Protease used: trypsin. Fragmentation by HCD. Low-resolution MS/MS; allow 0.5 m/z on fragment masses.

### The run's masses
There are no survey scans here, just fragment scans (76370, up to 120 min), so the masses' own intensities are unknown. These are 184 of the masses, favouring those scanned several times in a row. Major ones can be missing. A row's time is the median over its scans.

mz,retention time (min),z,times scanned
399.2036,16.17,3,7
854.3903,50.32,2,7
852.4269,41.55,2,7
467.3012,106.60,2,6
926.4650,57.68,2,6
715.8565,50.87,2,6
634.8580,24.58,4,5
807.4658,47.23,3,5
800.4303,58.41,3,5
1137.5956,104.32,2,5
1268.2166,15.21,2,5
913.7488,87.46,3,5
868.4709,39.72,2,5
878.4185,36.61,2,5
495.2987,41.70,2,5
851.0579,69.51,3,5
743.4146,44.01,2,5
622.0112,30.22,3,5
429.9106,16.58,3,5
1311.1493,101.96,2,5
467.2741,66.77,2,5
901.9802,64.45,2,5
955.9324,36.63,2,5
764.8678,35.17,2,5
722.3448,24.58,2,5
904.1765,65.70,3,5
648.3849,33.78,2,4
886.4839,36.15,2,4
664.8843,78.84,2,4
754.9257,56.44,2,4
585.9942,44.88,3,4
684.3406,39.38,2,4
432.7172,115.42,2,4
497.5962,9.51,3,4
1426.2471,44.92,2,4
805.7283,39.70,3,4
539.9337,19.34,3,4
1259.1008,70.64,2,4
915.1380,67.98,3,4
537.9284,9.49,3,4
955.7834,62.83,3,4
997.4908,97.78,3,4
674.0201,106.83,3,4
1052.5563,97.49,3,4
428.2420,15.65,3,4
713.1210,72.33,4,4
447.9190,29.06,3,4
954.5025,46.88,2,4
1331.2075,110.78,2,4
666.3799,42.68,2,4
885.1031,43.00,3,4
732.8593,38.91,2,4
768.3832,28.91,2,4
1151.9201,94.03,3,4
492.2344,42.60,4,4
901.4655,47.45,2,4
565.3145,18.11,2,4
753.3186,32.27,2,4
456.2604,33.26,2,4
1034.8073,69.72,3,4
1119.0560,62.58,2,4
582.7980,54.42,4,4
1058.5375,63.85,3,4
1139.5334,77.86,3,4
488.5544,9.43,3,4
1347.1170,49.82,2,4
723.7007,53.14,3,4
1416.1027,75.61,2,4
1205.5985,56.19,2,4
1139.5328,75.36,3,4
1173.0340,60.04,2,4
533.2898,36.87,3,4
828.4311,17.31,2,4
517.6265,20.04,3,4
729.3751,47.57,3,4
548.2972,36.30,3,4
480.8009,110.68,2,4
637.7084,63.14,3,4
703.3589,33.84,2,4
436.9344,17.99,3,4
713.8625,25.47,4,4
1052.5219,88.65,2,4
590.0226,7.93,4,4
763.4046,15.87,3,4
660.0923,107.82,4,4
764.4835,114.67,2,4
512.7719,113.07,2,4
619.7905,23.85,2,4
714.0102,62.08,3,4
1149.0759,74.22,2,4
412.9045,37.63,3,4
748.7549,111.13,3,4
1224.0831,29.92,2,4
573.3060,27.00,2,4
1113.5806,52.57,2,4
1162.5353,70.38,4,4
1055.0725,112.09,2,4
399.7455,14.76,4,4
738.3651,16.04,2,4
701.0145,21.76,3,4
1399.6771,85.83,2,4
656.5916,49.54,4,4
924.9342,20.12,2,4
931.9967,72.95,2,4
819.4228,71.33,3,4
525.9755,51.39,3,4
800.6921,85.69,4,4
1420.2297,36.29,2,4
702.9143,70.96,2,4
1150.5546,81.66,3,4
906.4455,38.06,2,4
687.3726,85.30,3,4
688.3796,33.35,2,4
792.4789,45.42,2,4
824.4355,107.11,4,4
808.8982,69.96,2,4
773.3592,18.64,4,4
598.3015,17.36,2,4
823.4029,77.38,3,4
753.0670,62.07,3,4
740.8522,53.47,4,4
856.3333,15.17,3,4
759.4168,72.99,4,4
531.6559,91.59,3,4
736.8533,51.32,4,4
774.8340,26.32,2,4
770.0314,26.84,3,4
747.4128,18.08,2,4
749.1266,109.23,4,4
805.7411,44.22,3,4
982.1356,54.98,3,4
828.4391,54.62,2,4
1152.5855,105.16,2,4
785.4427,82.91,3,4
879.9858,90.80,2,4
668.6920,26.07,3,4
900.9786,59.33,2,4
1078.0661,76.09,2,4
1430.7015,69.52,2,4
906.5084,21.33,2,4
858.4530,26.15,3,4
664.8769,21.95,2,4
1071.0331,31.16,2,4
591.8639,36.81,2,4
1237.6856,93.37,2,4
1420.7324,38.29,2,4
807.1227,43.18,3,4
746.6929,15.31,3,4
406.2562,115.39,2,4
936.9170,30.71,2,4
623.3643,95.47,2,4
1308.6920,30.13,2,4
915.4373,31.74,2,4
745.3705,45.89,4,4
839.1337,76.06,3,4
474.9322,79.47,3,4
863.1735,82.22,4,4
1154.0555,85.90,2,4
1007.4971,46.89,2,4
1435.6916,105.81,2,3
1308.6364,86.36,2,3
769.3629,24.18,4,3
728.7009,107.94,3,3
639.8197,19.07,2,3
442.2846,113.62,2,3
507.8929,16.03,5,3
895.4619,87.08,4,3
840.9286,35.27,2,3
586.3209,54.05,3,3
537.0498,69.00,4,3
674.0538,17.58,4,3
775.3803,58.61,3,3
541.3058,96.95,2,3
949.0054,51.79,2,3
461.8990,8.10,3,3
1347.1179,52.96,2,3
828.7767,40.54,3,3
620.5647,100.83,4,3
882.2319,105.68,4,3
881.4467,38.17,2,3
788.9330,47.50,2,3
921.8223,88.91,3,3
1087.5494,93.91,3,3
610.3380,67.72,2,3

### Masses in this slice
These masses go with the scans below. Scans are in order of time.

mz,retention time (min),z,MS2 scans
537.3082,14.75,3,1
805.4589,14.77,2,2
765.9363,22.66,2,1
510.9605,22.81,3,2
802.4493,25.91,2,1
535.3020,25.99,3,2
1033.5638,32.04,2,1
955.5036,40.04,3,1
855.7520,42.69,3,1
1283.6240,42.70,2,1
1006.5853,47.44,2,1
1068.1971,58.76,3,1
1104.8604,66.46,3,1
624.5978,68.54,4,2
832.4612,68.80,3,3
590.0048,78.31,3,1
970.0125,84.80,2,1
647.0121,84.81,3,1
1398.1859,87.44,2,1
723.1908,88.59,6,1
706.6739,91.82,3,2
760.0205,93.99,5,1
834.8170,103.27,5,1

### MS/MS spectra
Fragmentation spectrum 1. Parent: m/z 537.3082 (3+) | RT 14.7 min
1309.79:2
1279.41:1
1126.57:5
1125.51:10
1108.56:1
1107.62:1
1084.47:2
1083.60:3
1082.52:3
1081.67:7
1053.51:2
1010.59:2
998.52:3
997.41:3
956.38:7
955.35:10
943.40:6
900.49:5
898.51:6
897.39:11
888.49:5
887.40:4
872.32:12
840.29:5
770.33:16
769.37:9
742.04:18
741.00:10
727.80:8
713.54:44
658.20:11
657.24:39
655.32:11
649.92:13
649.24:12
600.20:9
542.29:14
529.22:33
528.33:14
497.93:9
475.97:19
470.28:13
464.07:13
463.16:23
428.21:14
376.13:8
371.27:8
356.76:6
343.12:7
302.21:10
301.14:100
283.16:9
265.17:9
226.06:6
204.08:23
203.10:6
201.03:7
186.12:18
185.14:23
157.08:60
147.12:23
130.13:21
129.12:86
Rank 1: ALKDVKGQIGAPMPGK (confidence 99%)
Fragment assignments: 129.12 y1-H2O | 147.12 y1 | 157.08 a2 | 185.14 b2 | 204.08 y2 | 265.17 y5++ | 283.16 y3-H2O | 301.14 y3 | 356.76 b7++ | 428.21 b4 | 475.97 y14+++ | 529.22 y5 | 542.29 y11++ | 600.20 y6 | 649.24 y13++ | 655.32 b6 or b13++ | 657.24 y7 | 658.20 y7 13C | 713.54 y14++ | 770.33 y8 | 955.35 y10 | 956.38 y10 13C | 1010.59 b10 | 1081.67 b11 | 1082.52 b11 13C | 1309.79 b13

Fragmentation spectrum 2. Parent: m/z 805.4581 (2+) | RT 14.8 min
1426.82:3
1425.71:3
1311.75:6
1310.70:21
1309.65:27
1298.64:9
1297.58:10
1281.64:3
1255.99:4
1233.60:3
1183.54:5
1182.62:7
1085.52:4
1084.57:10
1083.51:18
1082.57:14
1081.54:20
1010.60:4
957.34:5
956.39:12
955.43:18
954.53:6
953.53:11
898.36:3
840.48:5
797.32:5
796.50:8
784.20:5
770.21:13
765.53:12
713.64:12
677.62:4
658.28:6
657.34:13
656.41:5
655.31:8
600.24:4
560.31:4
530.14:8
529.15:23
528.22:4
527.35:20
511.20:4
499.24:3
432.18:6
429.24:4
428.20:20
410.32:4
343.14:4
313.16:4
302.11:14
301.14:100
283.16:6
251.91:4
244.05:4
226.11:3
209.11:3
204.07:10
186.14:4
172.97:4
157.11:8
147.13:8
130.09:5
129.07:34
The same neutral mass as scan 1, in a different charge state and at about the same time. Shared peaks include that scan's y1, y2, y3, y5, y6, y7, y10 and y14++.
Rank 1: ALKDVKGQIGAPMPGK (confidence 99%)
Fragment assignments: 129.07 y1-H2O | 147.13 y1 | 157.11 a2 | 186.14 y2-H2O | 204.07 y2 | 283.16 y3-H2O | 301.14 y3 | 313.16 b3 | 428.20 b4 | 429.24 b4 13C | 432.18 y4 | 499.24 a5 | 511.20 y5-H2O | 527.35 b5 | 528.22 b5 13C | 529.15 y5 | 530.14 y5 13C | 600.24 y6 | 655.31 b6 | 657.34 y7 | 658.28 y7 13C | 713.64 y14++ | 770.21 y8 or y15++ | 796.50 prec-H2O++ | 840.48 b8 | 898.36 y9 | 953.53 b9 | 954.53 b9 13C | 955.43 y10 | 956.39 y10 13C | 1010.60 b10 | 1081.54 b11 | 1082.57 b11 13C | 1083.51 y11 | 1084.57 y11 13C | 1182.62 y12 | 1183.54 y12 13C | 1281.64 a13 | 1297.58 y13 | 1298.64 y13 13C | 1309.65 b13 | 1310.70 b13 13C | 1425.71 y14 | 1426.82 y14 13C

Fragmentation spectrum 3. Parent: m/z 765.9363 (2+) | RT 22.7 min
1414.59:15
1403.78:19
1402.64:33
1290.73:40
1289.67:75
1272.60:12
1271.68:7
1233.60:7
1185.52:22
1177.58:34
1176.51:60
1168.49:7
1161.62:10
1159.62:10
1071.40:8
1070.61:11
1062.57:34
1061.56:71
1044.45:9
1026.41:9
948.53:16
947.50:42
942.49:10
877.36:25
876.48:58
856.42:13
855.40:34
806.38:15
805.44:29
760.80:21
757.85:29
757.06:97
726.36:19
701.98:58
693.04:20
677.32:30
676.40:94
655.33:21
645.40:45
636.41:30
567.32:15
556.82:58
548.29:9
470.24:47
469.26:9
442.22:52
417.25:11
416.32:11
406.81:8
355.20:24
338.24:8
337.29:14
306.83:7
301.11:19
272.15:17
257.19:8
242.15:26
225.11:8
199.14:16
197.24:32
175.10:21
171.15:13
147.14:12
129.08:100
Rank 1: KLLDNAAEPYRIK (confidence 99%)
Fragment assignments: 129.08 y1-H2O | 147.14 y1 | 225.11 b2-NH3 | 242.15 b2 | 337.29 b3-H2O | 355.20 b3 | 416.32 y3 | 470.24 b4 | 567.32 b5-NH3 | 636.41 b11++ or y11-H2O++ | 645.40 y11++ | 655.33 b6 | 676.40 y5 | 677.32 y5 13C | 693.04 b12++ or y12-H2O++ | 701.98 y12++ | 726.36 b7 | 757.06 prec-H2O++ | 805.44 y6 | 806.38 y6 13C | 855.40 b8 | 856.42 b8 13C | 876.48 y7 | 877.36 y7 13C | 947.50 y8 | 948.53 y8 13C | 1044.45 y9-NH3 | 1061.56 y9 | 1062.57 y9 13C | 1159.62 y10-NH3 | 1176.51 y10 | 1177.58 y10 13C | 1272.60 y11-NH3 | 1289.67 y11 | 1290.73 y11 13C | 1402.64 y12 | 1403.78 y12 13C

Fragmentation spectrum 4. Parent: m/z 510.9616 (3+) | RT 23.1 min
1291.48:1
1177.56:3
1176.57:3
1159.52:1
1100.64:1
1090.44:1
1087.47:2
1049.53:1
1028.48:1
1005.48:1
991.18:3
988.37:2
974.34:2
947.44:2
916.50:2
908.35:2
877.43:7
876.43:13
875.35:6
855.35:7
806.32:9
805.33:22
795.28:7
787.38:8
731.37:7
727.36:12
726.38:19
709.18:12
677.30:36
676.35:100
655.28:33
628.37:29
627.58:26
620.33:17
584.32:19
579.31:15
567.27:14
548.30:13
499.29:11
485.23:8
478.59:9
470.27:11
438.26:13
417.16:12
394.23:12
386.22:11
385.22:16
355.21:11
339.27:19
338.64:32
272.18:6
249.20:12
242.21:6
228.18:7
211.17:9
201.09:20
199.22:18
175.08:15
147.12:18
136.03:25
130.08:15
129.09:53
Same neutral mass as scan 3, in a different charge state and at about the same time. Recurring here: scan 3's b7, b8, y1, y5, y6, y7, y8 and y10.
Rank 1: KLLDNAAEPYRIK (confidence 99%)
Fragment assignments: 129.09 y1-H2O | 136.03 imm. Y | 147.12 y1 | 338.64 y5++ | 355.21 b3 | 394.23 y6-H2O++ | 470.27 b4 | 567.27 b5-NH3 | 579.31 y4 | 584.32 b5 | 655.28 b6 | 676.35 y5 | 677.30 y5 13C | 726.38 b7 | 787.38 y6-H2O | 805.33 y6 | 806.32 y6 13C | 855.35 b8 | 876.43 y7 | 877.43 y7 13C | 947.44 y8 | 1176.57 y10

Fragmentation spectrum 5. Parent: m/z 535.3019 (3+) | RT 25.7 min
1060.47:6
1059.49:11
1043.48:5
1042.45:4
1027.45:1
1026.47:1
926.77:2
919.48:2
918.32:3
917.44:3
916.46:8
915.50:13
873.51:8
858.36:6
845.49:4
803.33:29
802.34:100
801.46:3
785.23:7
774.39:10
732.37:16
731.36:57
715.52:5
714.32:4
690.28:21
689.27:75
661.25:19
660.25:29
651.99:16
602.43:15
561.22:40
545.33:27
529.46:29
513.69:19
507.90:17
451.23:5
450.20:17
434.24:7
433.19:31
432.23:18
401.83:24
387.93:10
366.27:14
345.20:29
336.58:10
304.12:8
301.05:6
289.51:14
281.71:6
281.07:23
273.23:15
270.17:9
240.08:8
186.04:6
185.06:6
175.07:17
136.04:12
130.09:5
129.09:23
Rank 1: RLYQQLAADLKER (confidence 99%)
Fragment assignments: 129.09 a1 | 136.04 imm. Y | 175.07 y1 | 270.17 b2 | 273.23 y4++ | 281.07 b4++ | 304.12 y2 | 345.20 b5++ | 366.27 y6++ | 401.83 y7++ or b6++ | 432.23 y3 | 433.19 b3 | 434.24 b3 13C | 513.69 y9-NH3++ or y9-H2O++ | 529.46 prec-H2O+++ | 545.33 y4 | 561.22 b4 | 660.25 y5 | 689.27 b5 | 690.28 b5 13C | 714.32 y6-NH3 | 731.36 y6 | 732.37 y6 13C | 802.34 y7 or b6 | 873.51 b7 | 915.50 y8 | 916.46 y8 13C | 1042.45 b9-NH3 | 1043.48 y9 | 1059.49 b9 | 1060.47 b9 13C

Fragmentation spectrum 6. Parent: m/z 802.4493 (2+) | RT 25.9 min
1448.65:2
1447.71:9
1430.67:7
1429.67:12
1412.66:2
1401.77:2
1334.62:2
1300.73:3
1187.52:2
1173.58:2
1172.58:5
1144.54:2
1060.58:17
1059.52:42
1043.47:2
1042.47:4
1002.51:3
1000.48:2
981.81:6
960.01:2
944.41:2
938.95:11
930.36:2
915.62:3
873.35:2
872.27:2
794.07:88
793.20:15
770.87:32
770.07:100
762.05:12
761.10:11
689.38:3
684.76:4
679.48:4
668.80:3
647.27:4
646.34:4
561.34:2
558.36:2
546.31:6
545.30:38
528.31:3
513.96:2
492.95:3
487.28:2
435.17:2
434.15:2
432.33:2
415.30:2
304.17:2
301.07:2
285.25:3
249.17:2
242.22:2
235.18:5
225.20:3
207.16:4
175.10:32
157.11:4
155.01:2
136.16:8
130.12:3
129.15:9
Same neutral mass as scan 5, in a different charge state and at about the same time. The peaks in common include scan 5's b5, b7, b9, y1, y2, y3, y4 and y8.
Rank 1: RLYQQLAADLKER (confidence 99%)
Fragment assignments: 129.15 a1 | 136.16 imm. Y | 157.11 y1-H2O | 175.10 y1 | 242.22 a2 | 304.17 y2 | 432.33 y3 | 528.31 y4-NH3 | 545.30 y4 | 546.31 y4 13C | 561.34 b4 | 689.38 b5 | 793.20 prec-H2O++ | 873.35 b7 | 915.62 y8 | 944.41 b8 | 1042.47 b9-NH3 | 1059.52 b9 | 1060.58 b9 13C | 1172.58 b10 | 1173.58 b10 13C | 1300.73 b11 | 1334.62 y11 | 1412.66 b12-NH3 | 1429.67 b12 | 1447.71 y12 | 1448.65 y12 13C

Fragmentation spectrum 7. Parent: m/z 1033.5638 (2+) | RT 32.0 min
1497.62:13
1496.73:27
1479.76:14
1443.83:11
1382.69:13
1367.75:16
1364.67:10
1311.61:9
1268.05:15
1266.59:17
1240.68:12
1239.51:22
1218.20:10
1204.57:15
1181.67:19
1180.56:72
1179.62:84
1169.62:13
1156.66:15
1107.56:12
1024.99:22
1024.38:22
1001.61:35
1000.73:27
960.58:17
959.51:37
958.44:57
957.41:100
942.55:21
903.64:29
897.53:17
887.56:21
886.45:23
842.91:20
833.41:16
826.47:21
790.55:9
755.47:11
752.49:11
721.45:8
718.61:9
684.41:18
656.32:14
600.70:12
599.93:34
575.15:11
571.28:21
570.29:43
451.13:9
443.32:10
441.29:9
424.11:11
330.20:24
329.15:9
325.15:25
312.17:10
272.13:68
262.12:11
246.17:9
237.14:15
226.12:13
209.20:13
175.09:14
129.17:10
Rank 1: LTDLQQKDNLAAANPQVVK (confidence 99%)
Fragment assignments: 129.17 y1-H2O | 246.17 y2 | 312.17 b3-H2O | 330.20 b3 | 443.32 b4 | 570.29 y5 | 571.28 b5 | 656.32 b12++ | 684.41 y6 | 755.47 y7 | 826.47 y8 | 897.53 y9 | 942.55 b8 | 1107.56 y11-NH3 | 1169.62 b10 | 1239.51 y12 | 1311.61 b12 | 1364.67 b13-H2O | 1367.75 y13 | 1382.69 b13 | 1479.76 b14-NH3 | 1496.73 b14 | 1497.62 b14 13C

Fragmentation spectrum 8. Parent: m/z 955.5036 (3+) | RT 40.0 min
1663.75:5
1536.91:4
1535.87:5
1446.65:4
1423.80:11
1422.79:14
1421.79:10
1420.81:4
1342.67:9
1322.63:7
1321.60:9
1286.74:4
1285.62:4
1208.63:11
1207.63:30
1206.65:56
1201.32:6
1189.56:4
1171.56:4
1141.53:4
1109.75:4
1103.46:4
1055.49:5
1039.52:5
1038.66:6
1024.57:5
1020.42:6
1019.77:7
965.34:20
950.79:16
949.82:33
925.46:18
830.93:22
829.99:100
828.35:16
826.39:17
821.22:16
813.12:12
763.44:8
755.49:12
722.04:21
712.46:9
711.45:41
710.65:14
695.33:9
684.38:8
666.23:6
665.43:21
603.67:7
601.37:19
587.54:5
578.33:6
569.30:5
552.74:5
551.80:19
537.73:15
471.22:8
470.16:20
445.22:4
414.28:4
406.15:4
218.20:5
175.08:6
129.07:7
Rank 1: ERYELHHHVQITDPAIVAAATLSHR (confidence 99%)
Fragment assignments: 175.08 y1 | 551.80 b8++ | 578.33 b4 | 601.37 b9++ | 665.43 b10++ | 684.38 y6 | 711.45 y14++ | 722.04 b11++ | 755.49 y7 | 763.44 b12-H2O++ or y21+++ | 826.39 y8 | 828.35 b6 | 829.99 b13++ | 925.46 y9 | 949.82 prec-H2O+++ | 965.34 b7 | 1038.66 y10 | 1055.49 b18++ | 1109.75 y11 | 1189.56 y12-NH3 | 1206.65 y12 | 1207.63 y12 13C | 1321.60 y13 | 1322.63 y13 13C | 1422.79 y14 | 1423.80 y14 13C | 1535.87 y15 | 1536.91 y15 13C | 1663.75 y16

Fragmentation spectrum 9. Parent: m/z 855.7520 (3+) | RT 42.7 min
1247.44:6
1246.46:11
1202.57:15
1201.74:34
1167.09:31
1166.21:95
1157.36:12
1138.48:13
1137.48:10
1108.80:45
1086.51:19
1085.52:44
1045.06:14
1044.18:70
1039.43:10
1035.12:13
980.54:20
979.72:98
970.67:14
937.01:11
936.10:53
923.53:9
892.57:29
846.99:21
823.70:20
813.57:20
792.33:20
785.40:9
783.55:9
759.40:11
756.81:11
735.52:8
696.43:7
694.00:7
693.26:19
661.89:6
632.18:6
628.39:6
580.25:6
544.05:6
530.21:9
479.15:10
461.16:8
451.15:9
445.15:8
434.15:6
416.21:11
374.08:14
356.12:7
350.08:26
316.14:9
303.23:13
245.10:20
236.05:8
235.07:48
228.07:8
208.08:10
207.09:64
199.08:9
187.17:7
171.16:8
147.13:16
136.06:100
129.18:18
Rank 1: YADEESSASGVRIDPTQTQNLGVK (confidence 99%)
Fragment assignments: 136.06 imm. Y | 147.13 y1 | 207.09 a2 | 228.07 y2-H2O | 235.07 b2 | 303.23 y3 | 350.08 b3 | 416.21 y4 | 451.15 a4 | 461.16 b4-H2O | 479.15 b4 | 530.21 y5 | 580.25 a5 | 696.43 y20+++ | 735.52 y13++ | 759.40 y7 | 785.40 y14++ | 813.57 y15++ | 892.57 y17++ | 936.10 y18++ | 970.67 y19-H2O++ or y9-H2O | 979.72 y19++ | 1035.12 y20-H2O++ | 1044.18 y20++ | 1085.52 y10 | 1086.51 y10 13C | 1108.80 y21++ | 1166.21 y22++ | 1201.74 y23++

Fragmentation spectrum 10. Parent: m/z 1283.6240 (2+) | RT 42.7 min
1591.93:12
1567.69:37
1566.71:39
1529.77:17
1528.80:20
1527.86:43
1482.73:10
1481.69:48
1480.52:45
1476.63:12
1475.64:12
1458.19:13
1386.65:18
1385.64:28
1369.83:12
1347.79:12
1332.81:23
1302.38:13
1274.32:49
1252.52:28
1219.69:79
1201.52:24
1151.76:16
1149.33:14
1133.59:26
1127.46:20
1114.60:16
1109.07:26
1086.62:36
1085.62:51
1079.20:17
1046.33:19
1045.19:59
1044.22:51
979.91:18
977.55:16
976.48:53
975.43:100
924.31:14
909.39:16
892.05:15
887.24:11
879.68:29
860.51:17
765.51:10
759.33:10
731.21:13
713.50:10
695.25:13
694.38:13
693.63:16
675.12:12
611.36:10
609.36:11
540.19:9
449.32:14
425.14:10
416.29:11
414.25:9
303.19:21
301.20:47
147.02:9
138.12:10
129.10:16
Rank 1: YADEESSASGVRIDPTQTQNLGVK at M+1 (confidence 90%)
Fragment assignments: 129.10 y1-H2O | 147.02 y1 | 303.19 y3 | 416.29 y4 | 759.33 y7 | 887.24 y8 | 1044.22 y20++ | 1085.62 y10 | 1086.62 y10 13C | 1252.52 b12 | 1274.32 prec-H2O++ | 1480.52 b14 | 1481.69 b14 13C

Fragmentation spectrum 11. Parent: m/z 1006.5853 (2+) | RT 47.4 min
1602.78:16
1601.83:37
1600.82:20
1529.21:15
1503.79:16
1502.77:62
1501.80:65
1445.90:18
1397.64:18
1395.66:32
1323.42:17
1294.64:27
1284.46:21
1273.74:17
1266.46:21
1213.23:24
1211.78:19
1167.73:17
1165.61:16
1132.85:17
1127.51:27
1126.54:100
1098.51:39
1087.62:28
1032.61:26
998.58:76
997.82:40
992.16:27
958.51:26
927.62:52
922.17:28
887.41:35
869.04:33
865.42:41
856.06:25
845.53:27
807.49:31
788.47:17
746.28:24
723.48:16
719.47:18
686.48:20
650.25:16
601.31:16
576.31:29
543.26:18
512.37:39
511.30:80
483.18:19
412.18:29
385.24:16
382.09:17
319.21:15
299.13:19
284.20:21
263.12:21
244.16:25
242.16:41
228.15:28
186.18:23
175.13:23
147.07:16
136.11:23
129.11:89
Rank 1: GIIKVGEEVEIVGIKETAK (confidence 99%)
Fragment assignments: 129.11 y1-H2O | 147.07 y1 | 284.20 b3 | 319.21 y3 | 412.18 b4 | 511.30 b5 | 576.31 y5 | 746.28 y7 | 845.53 y8 | 856.06 y16-H2O++ | 865.42 y16++ | 958.51 y9 | 997.82 prec-H2O++ | 1087.62 y10 | 1167.73 b11 | 1501.80 y14 | 1502.77 y14 13C | 1600.82 y15

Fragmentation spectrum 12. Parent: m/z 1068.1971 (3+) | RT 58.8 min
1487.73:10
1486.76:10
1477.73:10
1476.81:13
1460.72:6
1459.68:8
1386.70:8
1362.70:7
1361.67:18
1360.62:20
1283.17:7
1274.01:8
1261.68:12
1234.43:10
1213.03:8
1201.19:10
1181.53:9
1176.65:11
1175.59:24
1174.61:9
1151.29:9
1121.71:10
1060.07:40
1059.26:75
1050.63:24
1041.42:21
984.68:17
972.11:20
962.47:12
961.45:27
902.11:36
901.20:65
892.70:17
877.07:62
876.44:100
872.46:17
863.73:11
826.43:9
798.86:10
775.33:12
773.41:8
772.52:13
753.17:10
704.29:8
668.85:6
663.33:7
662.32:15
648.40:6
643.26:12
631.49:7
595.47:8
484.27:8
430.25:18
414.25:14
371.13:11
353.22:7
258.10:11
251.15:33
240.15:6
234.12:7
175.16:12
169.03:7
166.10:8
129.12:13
Rank 1: LHYQTPN(deam)KSEQEGTEVGQTLWLTTDVAR (confidence 65%) / LHYQTPNKSEQ(deam)EGTEVGQTLWLTTDVAR (confidence 10%)
The peaks do not settle the modification site.
Fragment assignments (first sequence): 175.16 y1 | 234.12 b2-NH3 | 251.15 b2 | 371.13 b6++ | 414.25 b3 | 643.26 b5 | 662.32 y6 | 663.33 y6 13C | 775.33 y7 | 798.86 b14-H2O++ | 872.46 b15++ | 961.45 y8 | 962.47 y8 13C | 1121.71 b20++ | 1174.61 y21++ | 1175.59 y10 | 1176.65 y10 13C | 1181.53 b10-H2O | 1360.62 y12 | 1361.67 y12 13C | 1459.68 y13 | 1460.72 y13 13C | 1476.81 y26++

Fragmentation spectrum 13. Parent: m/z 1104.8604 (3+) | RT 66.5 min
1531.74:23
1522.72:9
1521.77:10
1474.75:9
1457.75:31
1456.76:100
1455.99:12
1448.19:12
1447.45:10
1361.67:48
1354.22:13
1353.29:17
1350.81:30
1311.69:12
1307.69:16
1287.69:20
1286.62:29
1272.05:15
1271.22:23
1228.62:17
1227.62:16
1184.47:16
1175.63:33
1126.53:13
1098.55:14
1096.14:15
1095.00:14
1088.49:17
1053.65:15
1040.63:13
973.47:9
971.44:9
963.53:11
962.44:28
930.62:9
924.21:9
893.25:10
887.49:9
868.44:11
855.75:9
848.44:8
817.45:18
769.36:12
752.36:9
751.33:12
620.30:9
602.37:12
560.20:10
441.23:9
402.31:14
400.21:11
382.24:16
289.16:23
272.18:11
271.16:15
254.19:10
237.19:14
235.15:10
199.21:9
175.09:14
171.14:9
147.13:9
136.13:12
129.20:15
Rank 1: LGTQPDSASSTYQEN(deam)YEQMKALVSQLHER at M+1 (confidence 40%) / LGTQPDSASSTYQENYEQMKALVSQLHER at M+2 (confidence 30%) / LGTQPDSASSTYQENYEQ(deam)MKALVSQLHER at M+1 (confidence 15%)
Either deamidation, or the instrument picked a heavier isotope.
Fragment assignments (first sequence): 136.13 imm. Y | 171.14 b2 | 175.09 y1 | 254.19 b3-H2O | 382.24 b4-H2O | 400.21 b4 | 441.23 y3 | 751.33 y6-H2O | 769.36 y6 | 868.44 y7 | 924.21 y15++ | 1098.55 prec-H2O+++ | 1175.63 y19-H2O++ | 1184.47 y19++ | 1311.69 y11 | 1350.81 y23++ | 1456.76 y25++

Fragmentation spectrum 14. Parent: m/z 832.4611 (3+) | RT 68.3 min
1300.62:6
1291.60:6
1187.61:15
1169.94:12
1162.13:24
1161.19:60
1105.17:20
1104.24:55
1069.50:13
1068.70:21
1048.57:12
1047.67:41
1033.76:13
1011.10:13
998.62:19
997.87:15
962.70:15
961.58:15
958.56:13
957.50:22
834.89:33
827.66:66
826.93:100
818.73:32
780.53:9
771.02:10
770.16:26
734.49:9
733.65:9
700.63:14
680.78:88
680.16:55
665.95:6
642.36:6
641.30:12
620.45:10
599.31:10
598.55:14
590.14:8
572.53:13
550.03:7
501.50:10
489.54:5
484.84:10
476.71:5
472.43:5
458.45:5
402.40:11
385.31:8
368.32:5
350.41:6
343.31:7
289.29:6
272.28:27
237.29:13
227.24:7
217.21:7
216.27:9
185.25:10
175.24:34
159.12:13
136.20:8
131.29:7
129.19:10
Rank 1: SALADVVRRLNITEEQQAVLNR (confidence 99%)
Fragment assignments: 131.29 a2 | 159.12 b2 | 175.24 y1 | 272.28 b3 | 289.29 y2 | 343.31 b4 | 385.31 y3-NH3 | 402.40 y3 | 458.45 b5 | 484.84 b9++ | 501.50 y4 | 572.53 y5 | 598.55 b11++ | 665.95 b18+++ | 680.16 y17+++ | 700.63 y6 | 770.16 b14++ | 826.93 prec-H2O+++ | 834.89 b15++ | 957.50 y8 | 958.56 y8 13C | 1047.67 b19++ | 1104.24 b20++ | 1161.19 b21++ | 1187.61 y10 | 1300.62 y11

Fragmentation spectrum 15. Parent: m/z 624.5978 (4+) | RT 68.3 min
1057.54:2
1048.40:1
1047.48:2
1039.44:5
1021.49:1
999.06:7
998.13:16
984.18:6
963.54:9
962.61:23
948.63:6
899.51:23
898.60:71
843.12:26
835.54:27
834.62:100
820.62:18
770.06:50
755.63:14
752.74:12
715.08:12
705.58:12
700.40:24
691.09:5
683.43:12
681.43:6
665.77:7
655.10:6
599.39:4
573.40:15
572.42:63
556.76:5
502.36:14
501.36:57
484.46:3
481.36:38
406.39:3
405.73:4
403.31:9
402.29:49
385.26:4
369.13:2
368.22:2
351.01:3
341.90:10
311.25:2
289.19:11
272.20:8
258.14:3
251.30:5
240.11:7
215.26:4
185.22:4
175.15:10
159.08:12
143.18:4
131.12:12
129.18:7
The same neutral mass as scan 14, at another charge and at about the same time. Shared peaks include scan 14's b14++, b15++, y1, y2, y3, y4, y5 and y6.
Rank 1: SALADVVRRLNITEEQQAVLNR (confidence 99%)
Fragment assignments: 131.12 a2 | 159.08 b2 | 175.15 y1 | 251.30 y4++ | 289.19 y2 | 385.26 y3-NH3 | 402.29 y3 | 403.31 y3 13C | 501.36 y4 | 502.36 y4 13C | 572.42 y5 | 573.40 y5 13C | 655.10 b12++ | 683.43 y6-NH3 | 700.40 y6 | 705.58 b13++ | 755.63 y13-H2O++ | 770.06 b14++ | 834.62 b15++ | 898.60 b16++ | 962.61 b17++ | 998.13 b18++

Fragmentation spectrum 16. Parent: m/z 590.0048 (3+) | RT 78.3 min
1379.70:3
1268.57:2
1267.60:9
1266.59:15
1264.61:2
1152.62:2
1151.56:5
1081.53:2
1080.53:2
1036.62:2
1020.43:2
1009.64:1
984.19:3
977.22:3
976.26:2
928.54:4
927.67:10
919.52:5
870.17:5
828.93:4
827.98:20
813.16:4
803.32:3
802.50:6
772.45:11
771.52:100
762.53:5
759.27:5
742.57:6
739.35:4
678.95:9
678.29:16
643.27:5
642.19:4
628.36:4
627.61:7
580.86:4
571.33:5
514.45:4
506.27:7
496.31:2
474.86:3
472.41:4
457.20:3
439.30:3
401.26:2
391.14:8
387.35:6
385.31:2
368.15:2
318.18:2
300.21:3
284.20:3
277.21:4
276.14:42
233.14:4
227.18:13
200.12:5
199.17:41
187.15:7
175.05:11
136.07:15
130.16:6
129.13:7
Rank 1: LLGETLLRLPGVN(deam)DTR (confidence 98%)
Fragment assignments: 175.05 y1 | 199.17 a2 | 227.18 b2 | 276.14 y2 | 284.20 b3 | 391.14 y3 | 496.31 b5-H2O | 571.33 y10++ | 678.29 y12++ | 759.27 y7 | 762.53 y14-H2O++ | 771.52 y14++ | 827.98 y15++ | 1009.64 b9

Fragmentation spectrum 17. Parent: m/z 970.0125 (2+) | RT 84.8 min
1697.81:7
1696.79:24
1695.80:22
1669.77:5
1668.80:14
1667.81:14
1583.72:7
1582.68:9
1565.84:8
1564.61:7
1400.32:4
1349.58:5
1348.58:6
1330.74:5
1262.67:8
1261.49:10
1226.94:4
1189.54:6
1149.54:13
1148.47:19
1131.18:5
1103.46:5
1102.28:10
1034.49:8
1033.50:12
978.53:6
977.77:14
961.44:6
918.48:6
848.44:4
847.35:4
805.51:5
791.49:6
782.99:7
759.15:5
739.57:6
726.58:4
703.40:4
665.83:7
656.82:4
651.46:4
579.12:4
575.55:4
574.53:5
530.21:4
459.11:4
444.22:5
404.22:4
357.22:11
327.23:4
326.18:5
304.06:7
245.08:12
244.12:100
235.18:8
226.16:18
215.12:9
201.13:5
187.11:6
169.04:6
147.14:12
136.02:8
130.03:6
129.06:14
Rank 1: SYGDRLLIDDLSFSIPK (confidence 99%)
Fragment assignments: 129.06 y1-H2O | 136.02 imm. Y | 147.14 y1 | 226.16 y2-H2O | 244.12 y2 | 357.22 y3 | 444.22 y4 | 579.12 b5 | 791.49 y7 | 805.51 b7 | 918.48 b8 | 1033.50 b9 | 1034.49 b9 13C | 1148.47 b10 | 1149.54 b10 13C | 1261.49 b11 | 1262.67 b11 13C | 1330.74 b12-H2O | 1348.58 b12 | 1349.58 b12 13C | 1582.68 b14 | 1583.72 b14 13C | 1667.81 a15 | 1695.80 b15 | 1696.79 b15 13C

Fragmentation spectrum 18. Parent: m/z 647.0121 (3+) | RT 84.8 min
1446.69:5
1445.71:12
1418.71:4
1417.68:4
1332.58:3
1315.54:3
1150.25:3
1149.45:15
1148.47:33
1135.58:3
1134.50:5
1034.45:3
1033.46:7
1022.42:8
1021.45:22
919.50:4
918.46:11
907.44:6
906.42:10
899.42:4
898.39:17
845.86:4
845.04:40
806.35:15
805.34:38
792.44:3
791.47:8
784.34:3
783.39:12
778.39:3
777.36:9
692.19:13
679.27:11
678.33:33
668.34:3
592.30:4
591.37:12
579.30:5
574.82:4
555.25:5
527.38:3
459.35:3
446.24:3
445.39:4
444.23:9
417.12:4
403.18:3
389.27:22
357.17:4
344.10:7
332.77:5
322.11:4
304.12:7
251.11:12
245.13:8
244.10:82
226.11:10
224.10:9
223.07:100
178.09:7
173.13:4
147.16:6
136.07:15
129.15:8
The same neutral mass as scan 17, in a different charge state and at about the same time. The peaks in common include that scan's b8, b9, b10, y1, y2, y3, y4 and y7.
Rank 1: SYGDRLLIDDLSFSIPK (confidence 99%)
Fragment assignments: 136.07 imm. Y | 147.16 y1 | 223.07 a2 | 226.11 y2-H2O | 244.10 y2 | 251.11 b2 | 357.17 y3 | 403.18 b7++ | 444.23 y4 | 574.82 b10++ | 579.30 b5 | 591.37 y5 | 592.30 y5 13C | 678.33 y6 | 679.27 y6 13C | 692.19 b6 | 777.36 a7 | 791.47 y7 | 792.44 y7 13C | 805.34 b7 | 806.35 b7 13C | 845.04 y15++ | 906.42 y8 | 907.44 y8 13C | 918.46 b8 | 919.50 b8 13C | 1021.45 y9 | 1022.42 y9 13C | 1033.46 b9 | 1034.45 b9 13C | 1134.50 y10 | 1135.58 y10 13C | 1148.47 b10 | 1149.45 b10 13C

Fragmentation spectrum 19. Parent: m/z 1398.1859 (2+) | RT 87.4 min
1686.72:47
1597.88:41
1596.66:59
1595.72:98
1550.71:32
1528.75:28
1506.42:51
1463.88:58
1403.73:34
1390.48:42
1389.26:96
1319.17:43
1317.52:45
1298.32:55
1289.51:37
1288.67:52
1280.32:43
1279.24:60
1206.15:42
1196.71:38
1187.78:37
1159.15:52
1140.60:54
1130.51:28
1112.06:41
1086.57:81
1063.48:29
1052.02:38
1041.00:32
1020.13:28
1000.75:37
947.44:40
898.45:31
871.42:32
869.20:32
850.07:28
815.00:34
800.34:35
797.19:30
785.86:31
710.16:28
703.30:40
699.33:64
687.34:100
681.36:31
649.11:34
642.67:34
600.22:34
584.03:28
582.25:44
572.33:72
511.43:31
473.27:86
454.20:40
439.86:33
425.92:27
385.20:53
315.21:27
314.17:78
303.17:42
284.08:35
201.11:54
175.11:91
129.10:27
Rank 1: SLIASQVWDMNFDSDTNAIDVAVKR (confidence 99%)
Fragment assignments: 175.11 y1 | 201.11 b2 | 303.17 y2 | 314.17 b3 | 385.20 b4 | 454.20 b5-H2O | 473.27 y4 | 572.33 y5 | 582.25 b6-H2O | 600.22 b6 | 681.36 b7-H2O | 687.34 y6 | 699.33 b7 | 800.34 y7 | 871.42 y8 | 898.45 y16++ | 1086.57 y10 | 1206.15 y21++ | 1288.67 y12 | 1289.51 y12 13C | 1298.32 y23++ | 1389.26 prec-H2O++ | 1403.73 y13 | 1550.71 y14

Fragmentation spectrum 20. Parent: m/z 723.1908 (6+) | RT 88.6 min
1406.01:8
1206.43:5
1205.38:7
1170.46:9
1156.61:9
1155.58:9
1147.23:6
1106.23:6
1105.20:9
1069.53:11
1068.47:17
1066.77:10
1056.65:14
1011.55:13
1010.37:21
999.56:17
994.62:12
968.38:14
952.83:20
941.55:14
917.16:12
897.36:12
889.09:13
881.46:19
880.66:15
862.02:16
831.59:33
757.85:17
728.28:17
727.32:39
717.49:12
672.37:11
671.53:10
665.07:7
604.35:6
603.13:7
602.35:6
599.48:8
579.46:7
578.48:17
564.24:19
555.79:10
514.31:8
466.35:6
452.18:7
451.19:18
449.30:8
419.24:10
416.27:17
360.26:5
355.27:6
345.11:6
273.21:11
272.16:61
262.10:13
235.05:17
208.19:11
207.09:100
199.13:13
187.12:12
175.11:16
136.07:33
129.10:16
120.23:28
Rank 1: SFNDDAMLIEKFVDTPRHVEVQVFGDHHGNAVYLFER at M+2 (confidence 90%)
Fragment assignments: 136.07 imm. Y | 175.11 y1 | 207.09 a2 | 235.05 b2 | 449.30 y7++ | 451.19 y3 | 452.18 y3 13C | 564.24 y4 | 603.13 y10++ | 727.32 y5 | 728.28 y5 13C | 757.85 y13++ | 831.59 y14++ | 897.36 y7 | 941.55 y24+++ | 994.62 y17++ | 1068.47 y9 | 1069.53 y9 13C | 1147.23 y29+++

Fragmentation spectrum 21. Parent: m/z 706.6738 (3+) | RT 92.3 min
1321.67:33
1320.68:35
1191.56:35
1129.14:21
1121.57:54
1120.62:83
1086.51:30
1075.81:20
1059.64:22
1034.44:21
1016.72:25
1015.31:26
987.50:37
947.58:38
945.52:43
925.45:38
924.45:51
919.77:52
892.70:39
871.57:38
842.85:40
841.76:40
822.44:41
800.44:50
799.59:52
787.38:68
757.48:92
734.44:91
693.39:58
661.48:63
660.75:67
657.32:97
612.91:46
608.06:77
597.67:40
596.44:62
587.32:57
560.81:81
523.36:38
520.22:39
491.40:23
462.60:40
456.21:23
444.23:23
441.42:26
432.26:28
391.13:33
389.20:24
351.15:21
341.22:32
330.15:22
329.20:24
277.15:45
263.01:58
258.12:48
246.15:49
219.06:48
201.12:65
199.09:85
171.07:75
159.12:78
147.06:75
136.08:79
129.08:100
Rank 1: DM(ox)QEMFEAPVHLELWVK (confidence 99%)
Fragment assignments: 129.08 y1-H2O | 147.06 y1 | 159.12 imm. W | 246.15 y2 | 263.01 b2 | 391.13 b3 | 432.26 y3 | 520.22 b4 | 560.81 y9++ | 596.44 y10++ | 660.75 y11++ | 734.44 y12++ | 787.38 y6 | 924.45 y7 | 925.45 y7 13C | 1120.62 y9 | 1121.57 y9 13C | 1191.56 y10 | 1320.68 y11 | 1321.67 y11 13C

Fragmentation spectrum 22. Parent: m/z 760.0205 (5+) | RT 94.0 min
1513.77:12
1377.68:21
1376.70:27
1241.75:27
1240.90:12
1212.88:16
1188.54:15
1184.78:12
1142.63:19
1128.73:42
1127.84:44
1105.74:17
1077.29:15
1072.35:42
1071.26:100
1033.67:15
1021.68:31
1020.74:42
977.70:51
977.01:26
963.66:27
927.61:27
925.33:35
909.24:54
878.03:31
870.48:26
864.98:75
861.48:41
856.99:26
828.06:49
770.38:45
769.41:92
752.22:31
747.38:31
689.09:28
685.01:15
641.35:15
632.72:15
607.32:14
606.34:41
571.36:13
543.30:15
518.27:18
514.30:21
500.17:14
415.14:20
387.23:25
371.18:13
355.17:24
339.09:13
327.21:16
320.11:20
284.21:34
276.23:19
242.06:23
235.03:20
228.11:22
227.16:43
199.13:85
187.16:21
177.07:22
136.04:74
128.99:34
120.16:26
Rank 1: LIGAPPGYVGFDQGGLLTDAVIKHPHAVLLLDEIEK (confidence 99%)
Fragment assignments: 120.16 imm. F | 128.99 y1-H2O | 136.04 imm. Y | 199.13 a2 | 227.16 b2 | 276.23 y2 | 284.21 b3 | 327.21 a4 | 355.17 b4 | 371.18 y3-H2O | 500.17 y4-H2O | 518.27 y4 | 606.34 b7 | 607.32 b7 13C | 689.09 y12++ | 752.22 y20+++ | 769.41 b8 | 770.38 b8 13C | 828.06 y23+++ | 878.03 y15++ | 909.24 b27+++ or y25+++ | 927.61 b19-H2O++ or y16++ | 977.01 y27+++ | 1020.74 y18++ | 1071.26 y19++ | 1127.84 y20++ | 1142.63 y10 | 1212.88 y22++ | 1376.70 y12 | 1377.68 y12 13C | 1513.77 y13

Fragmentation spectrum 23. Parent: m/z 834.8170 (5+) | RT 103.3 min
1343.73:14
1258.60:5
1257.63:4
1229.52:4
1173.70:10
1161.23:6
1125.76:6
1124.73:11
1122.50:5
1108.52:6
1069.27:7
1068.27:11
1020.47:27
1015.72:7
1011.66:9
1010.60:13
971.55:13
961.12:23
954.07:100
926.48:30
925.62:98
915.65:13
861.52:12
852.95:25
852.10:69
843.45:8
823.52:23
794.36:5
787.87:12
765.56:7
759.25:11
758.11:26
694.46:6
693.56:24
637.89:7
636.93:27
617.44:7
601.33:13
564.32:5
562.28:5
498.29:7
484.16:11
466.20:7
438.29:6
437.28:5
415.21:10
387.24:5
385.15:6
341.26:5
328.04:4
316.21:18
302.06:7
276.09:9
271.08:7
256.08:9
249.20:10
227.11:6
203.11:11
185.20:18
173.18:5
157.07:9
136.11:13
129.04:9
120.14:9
Rank 1: IAMVFQSFALMPHMTVLDNTAFGMELAGINAEERREK at M+2 (confidence 98%)
Fragment assignments: 120.14 imm. F | 129.04 y1-H2O | 157.07 a2 | 185.20 b2 | 276.09 y2 | 316.21 b3 | 387.24 a4 | 415.21 b4 | 562.28 b5 | 601.33 y10++ | 636.93 y11++ | 693.56 y12++ | 758.11 y13++ | 823.52 y14++ | 852.10 y15++ | 925.62 y16++ | 961.12 y17++ | 1108.52 b10 | 1124.73 b20++ | 1173.70 y21-H2O++

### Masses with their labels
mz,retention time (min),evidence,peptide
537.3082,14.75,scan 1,ALKDVKGQIGAPMPGK
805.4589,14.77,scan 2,ALKDVKGQIGAPMPGK
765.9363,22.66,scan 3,KLLDNAAEPYRIK
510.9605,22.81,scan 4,KLLDNAAEPYRIK
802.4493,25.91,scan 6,RLYQQLAADLKER
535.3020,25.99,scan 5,RLYQQLAADLKER
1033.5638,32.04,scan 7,LTDLQQKDNLAAANPQVVK
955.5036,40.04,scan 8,ERYELHHHVQITDPAIVAAATLSHR
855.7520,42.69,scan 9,YADEESSASGVRIDPTQTQNLGVK
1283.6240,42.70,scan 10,YADEESSASGVRIDPTQTQNLGVK at M+1
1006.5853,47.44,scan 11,GIIKVGEEVEIVGIKETAK
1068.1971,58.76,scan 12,LHYQTPN(deam)KSEQEGTEVGQTLWLTTDVAR (uncertain)
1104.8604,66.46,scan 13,LGTQPDSASSTYQEN(deam)YEQMKALVSQLHER at M+1 (uncertain)
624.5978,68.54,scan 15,SALADVVRRLNITEEQQAVLNR
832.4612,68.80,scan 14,SALADVVRRLNITEEQQAVLNR
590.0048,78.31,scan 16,LLGETLLRLPGVN(deam)DTR
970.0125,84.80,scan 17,SYGDRLLIDDLSFSIPK
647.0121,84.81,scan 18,SYGDRLLIDDLSFSIPK
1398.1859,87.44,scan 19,SLIASQVWDMNFDSDTNAIDVAVKR
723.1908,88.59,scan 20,SFNDDAMLIEKFVDTPRHVEVQVFGDHHGNAVYLFER at M+2
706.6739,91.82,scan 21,DM(ox)QEMFEAPVHLELWVK
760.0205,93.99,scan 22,LIGAPPGYVGFDQGGLLTDAVIKHPHAVLLLDEIEK
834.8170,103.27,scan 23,IAMVFQSFALMPHMTVLDNTAFGMELAGINAEERREK at M+2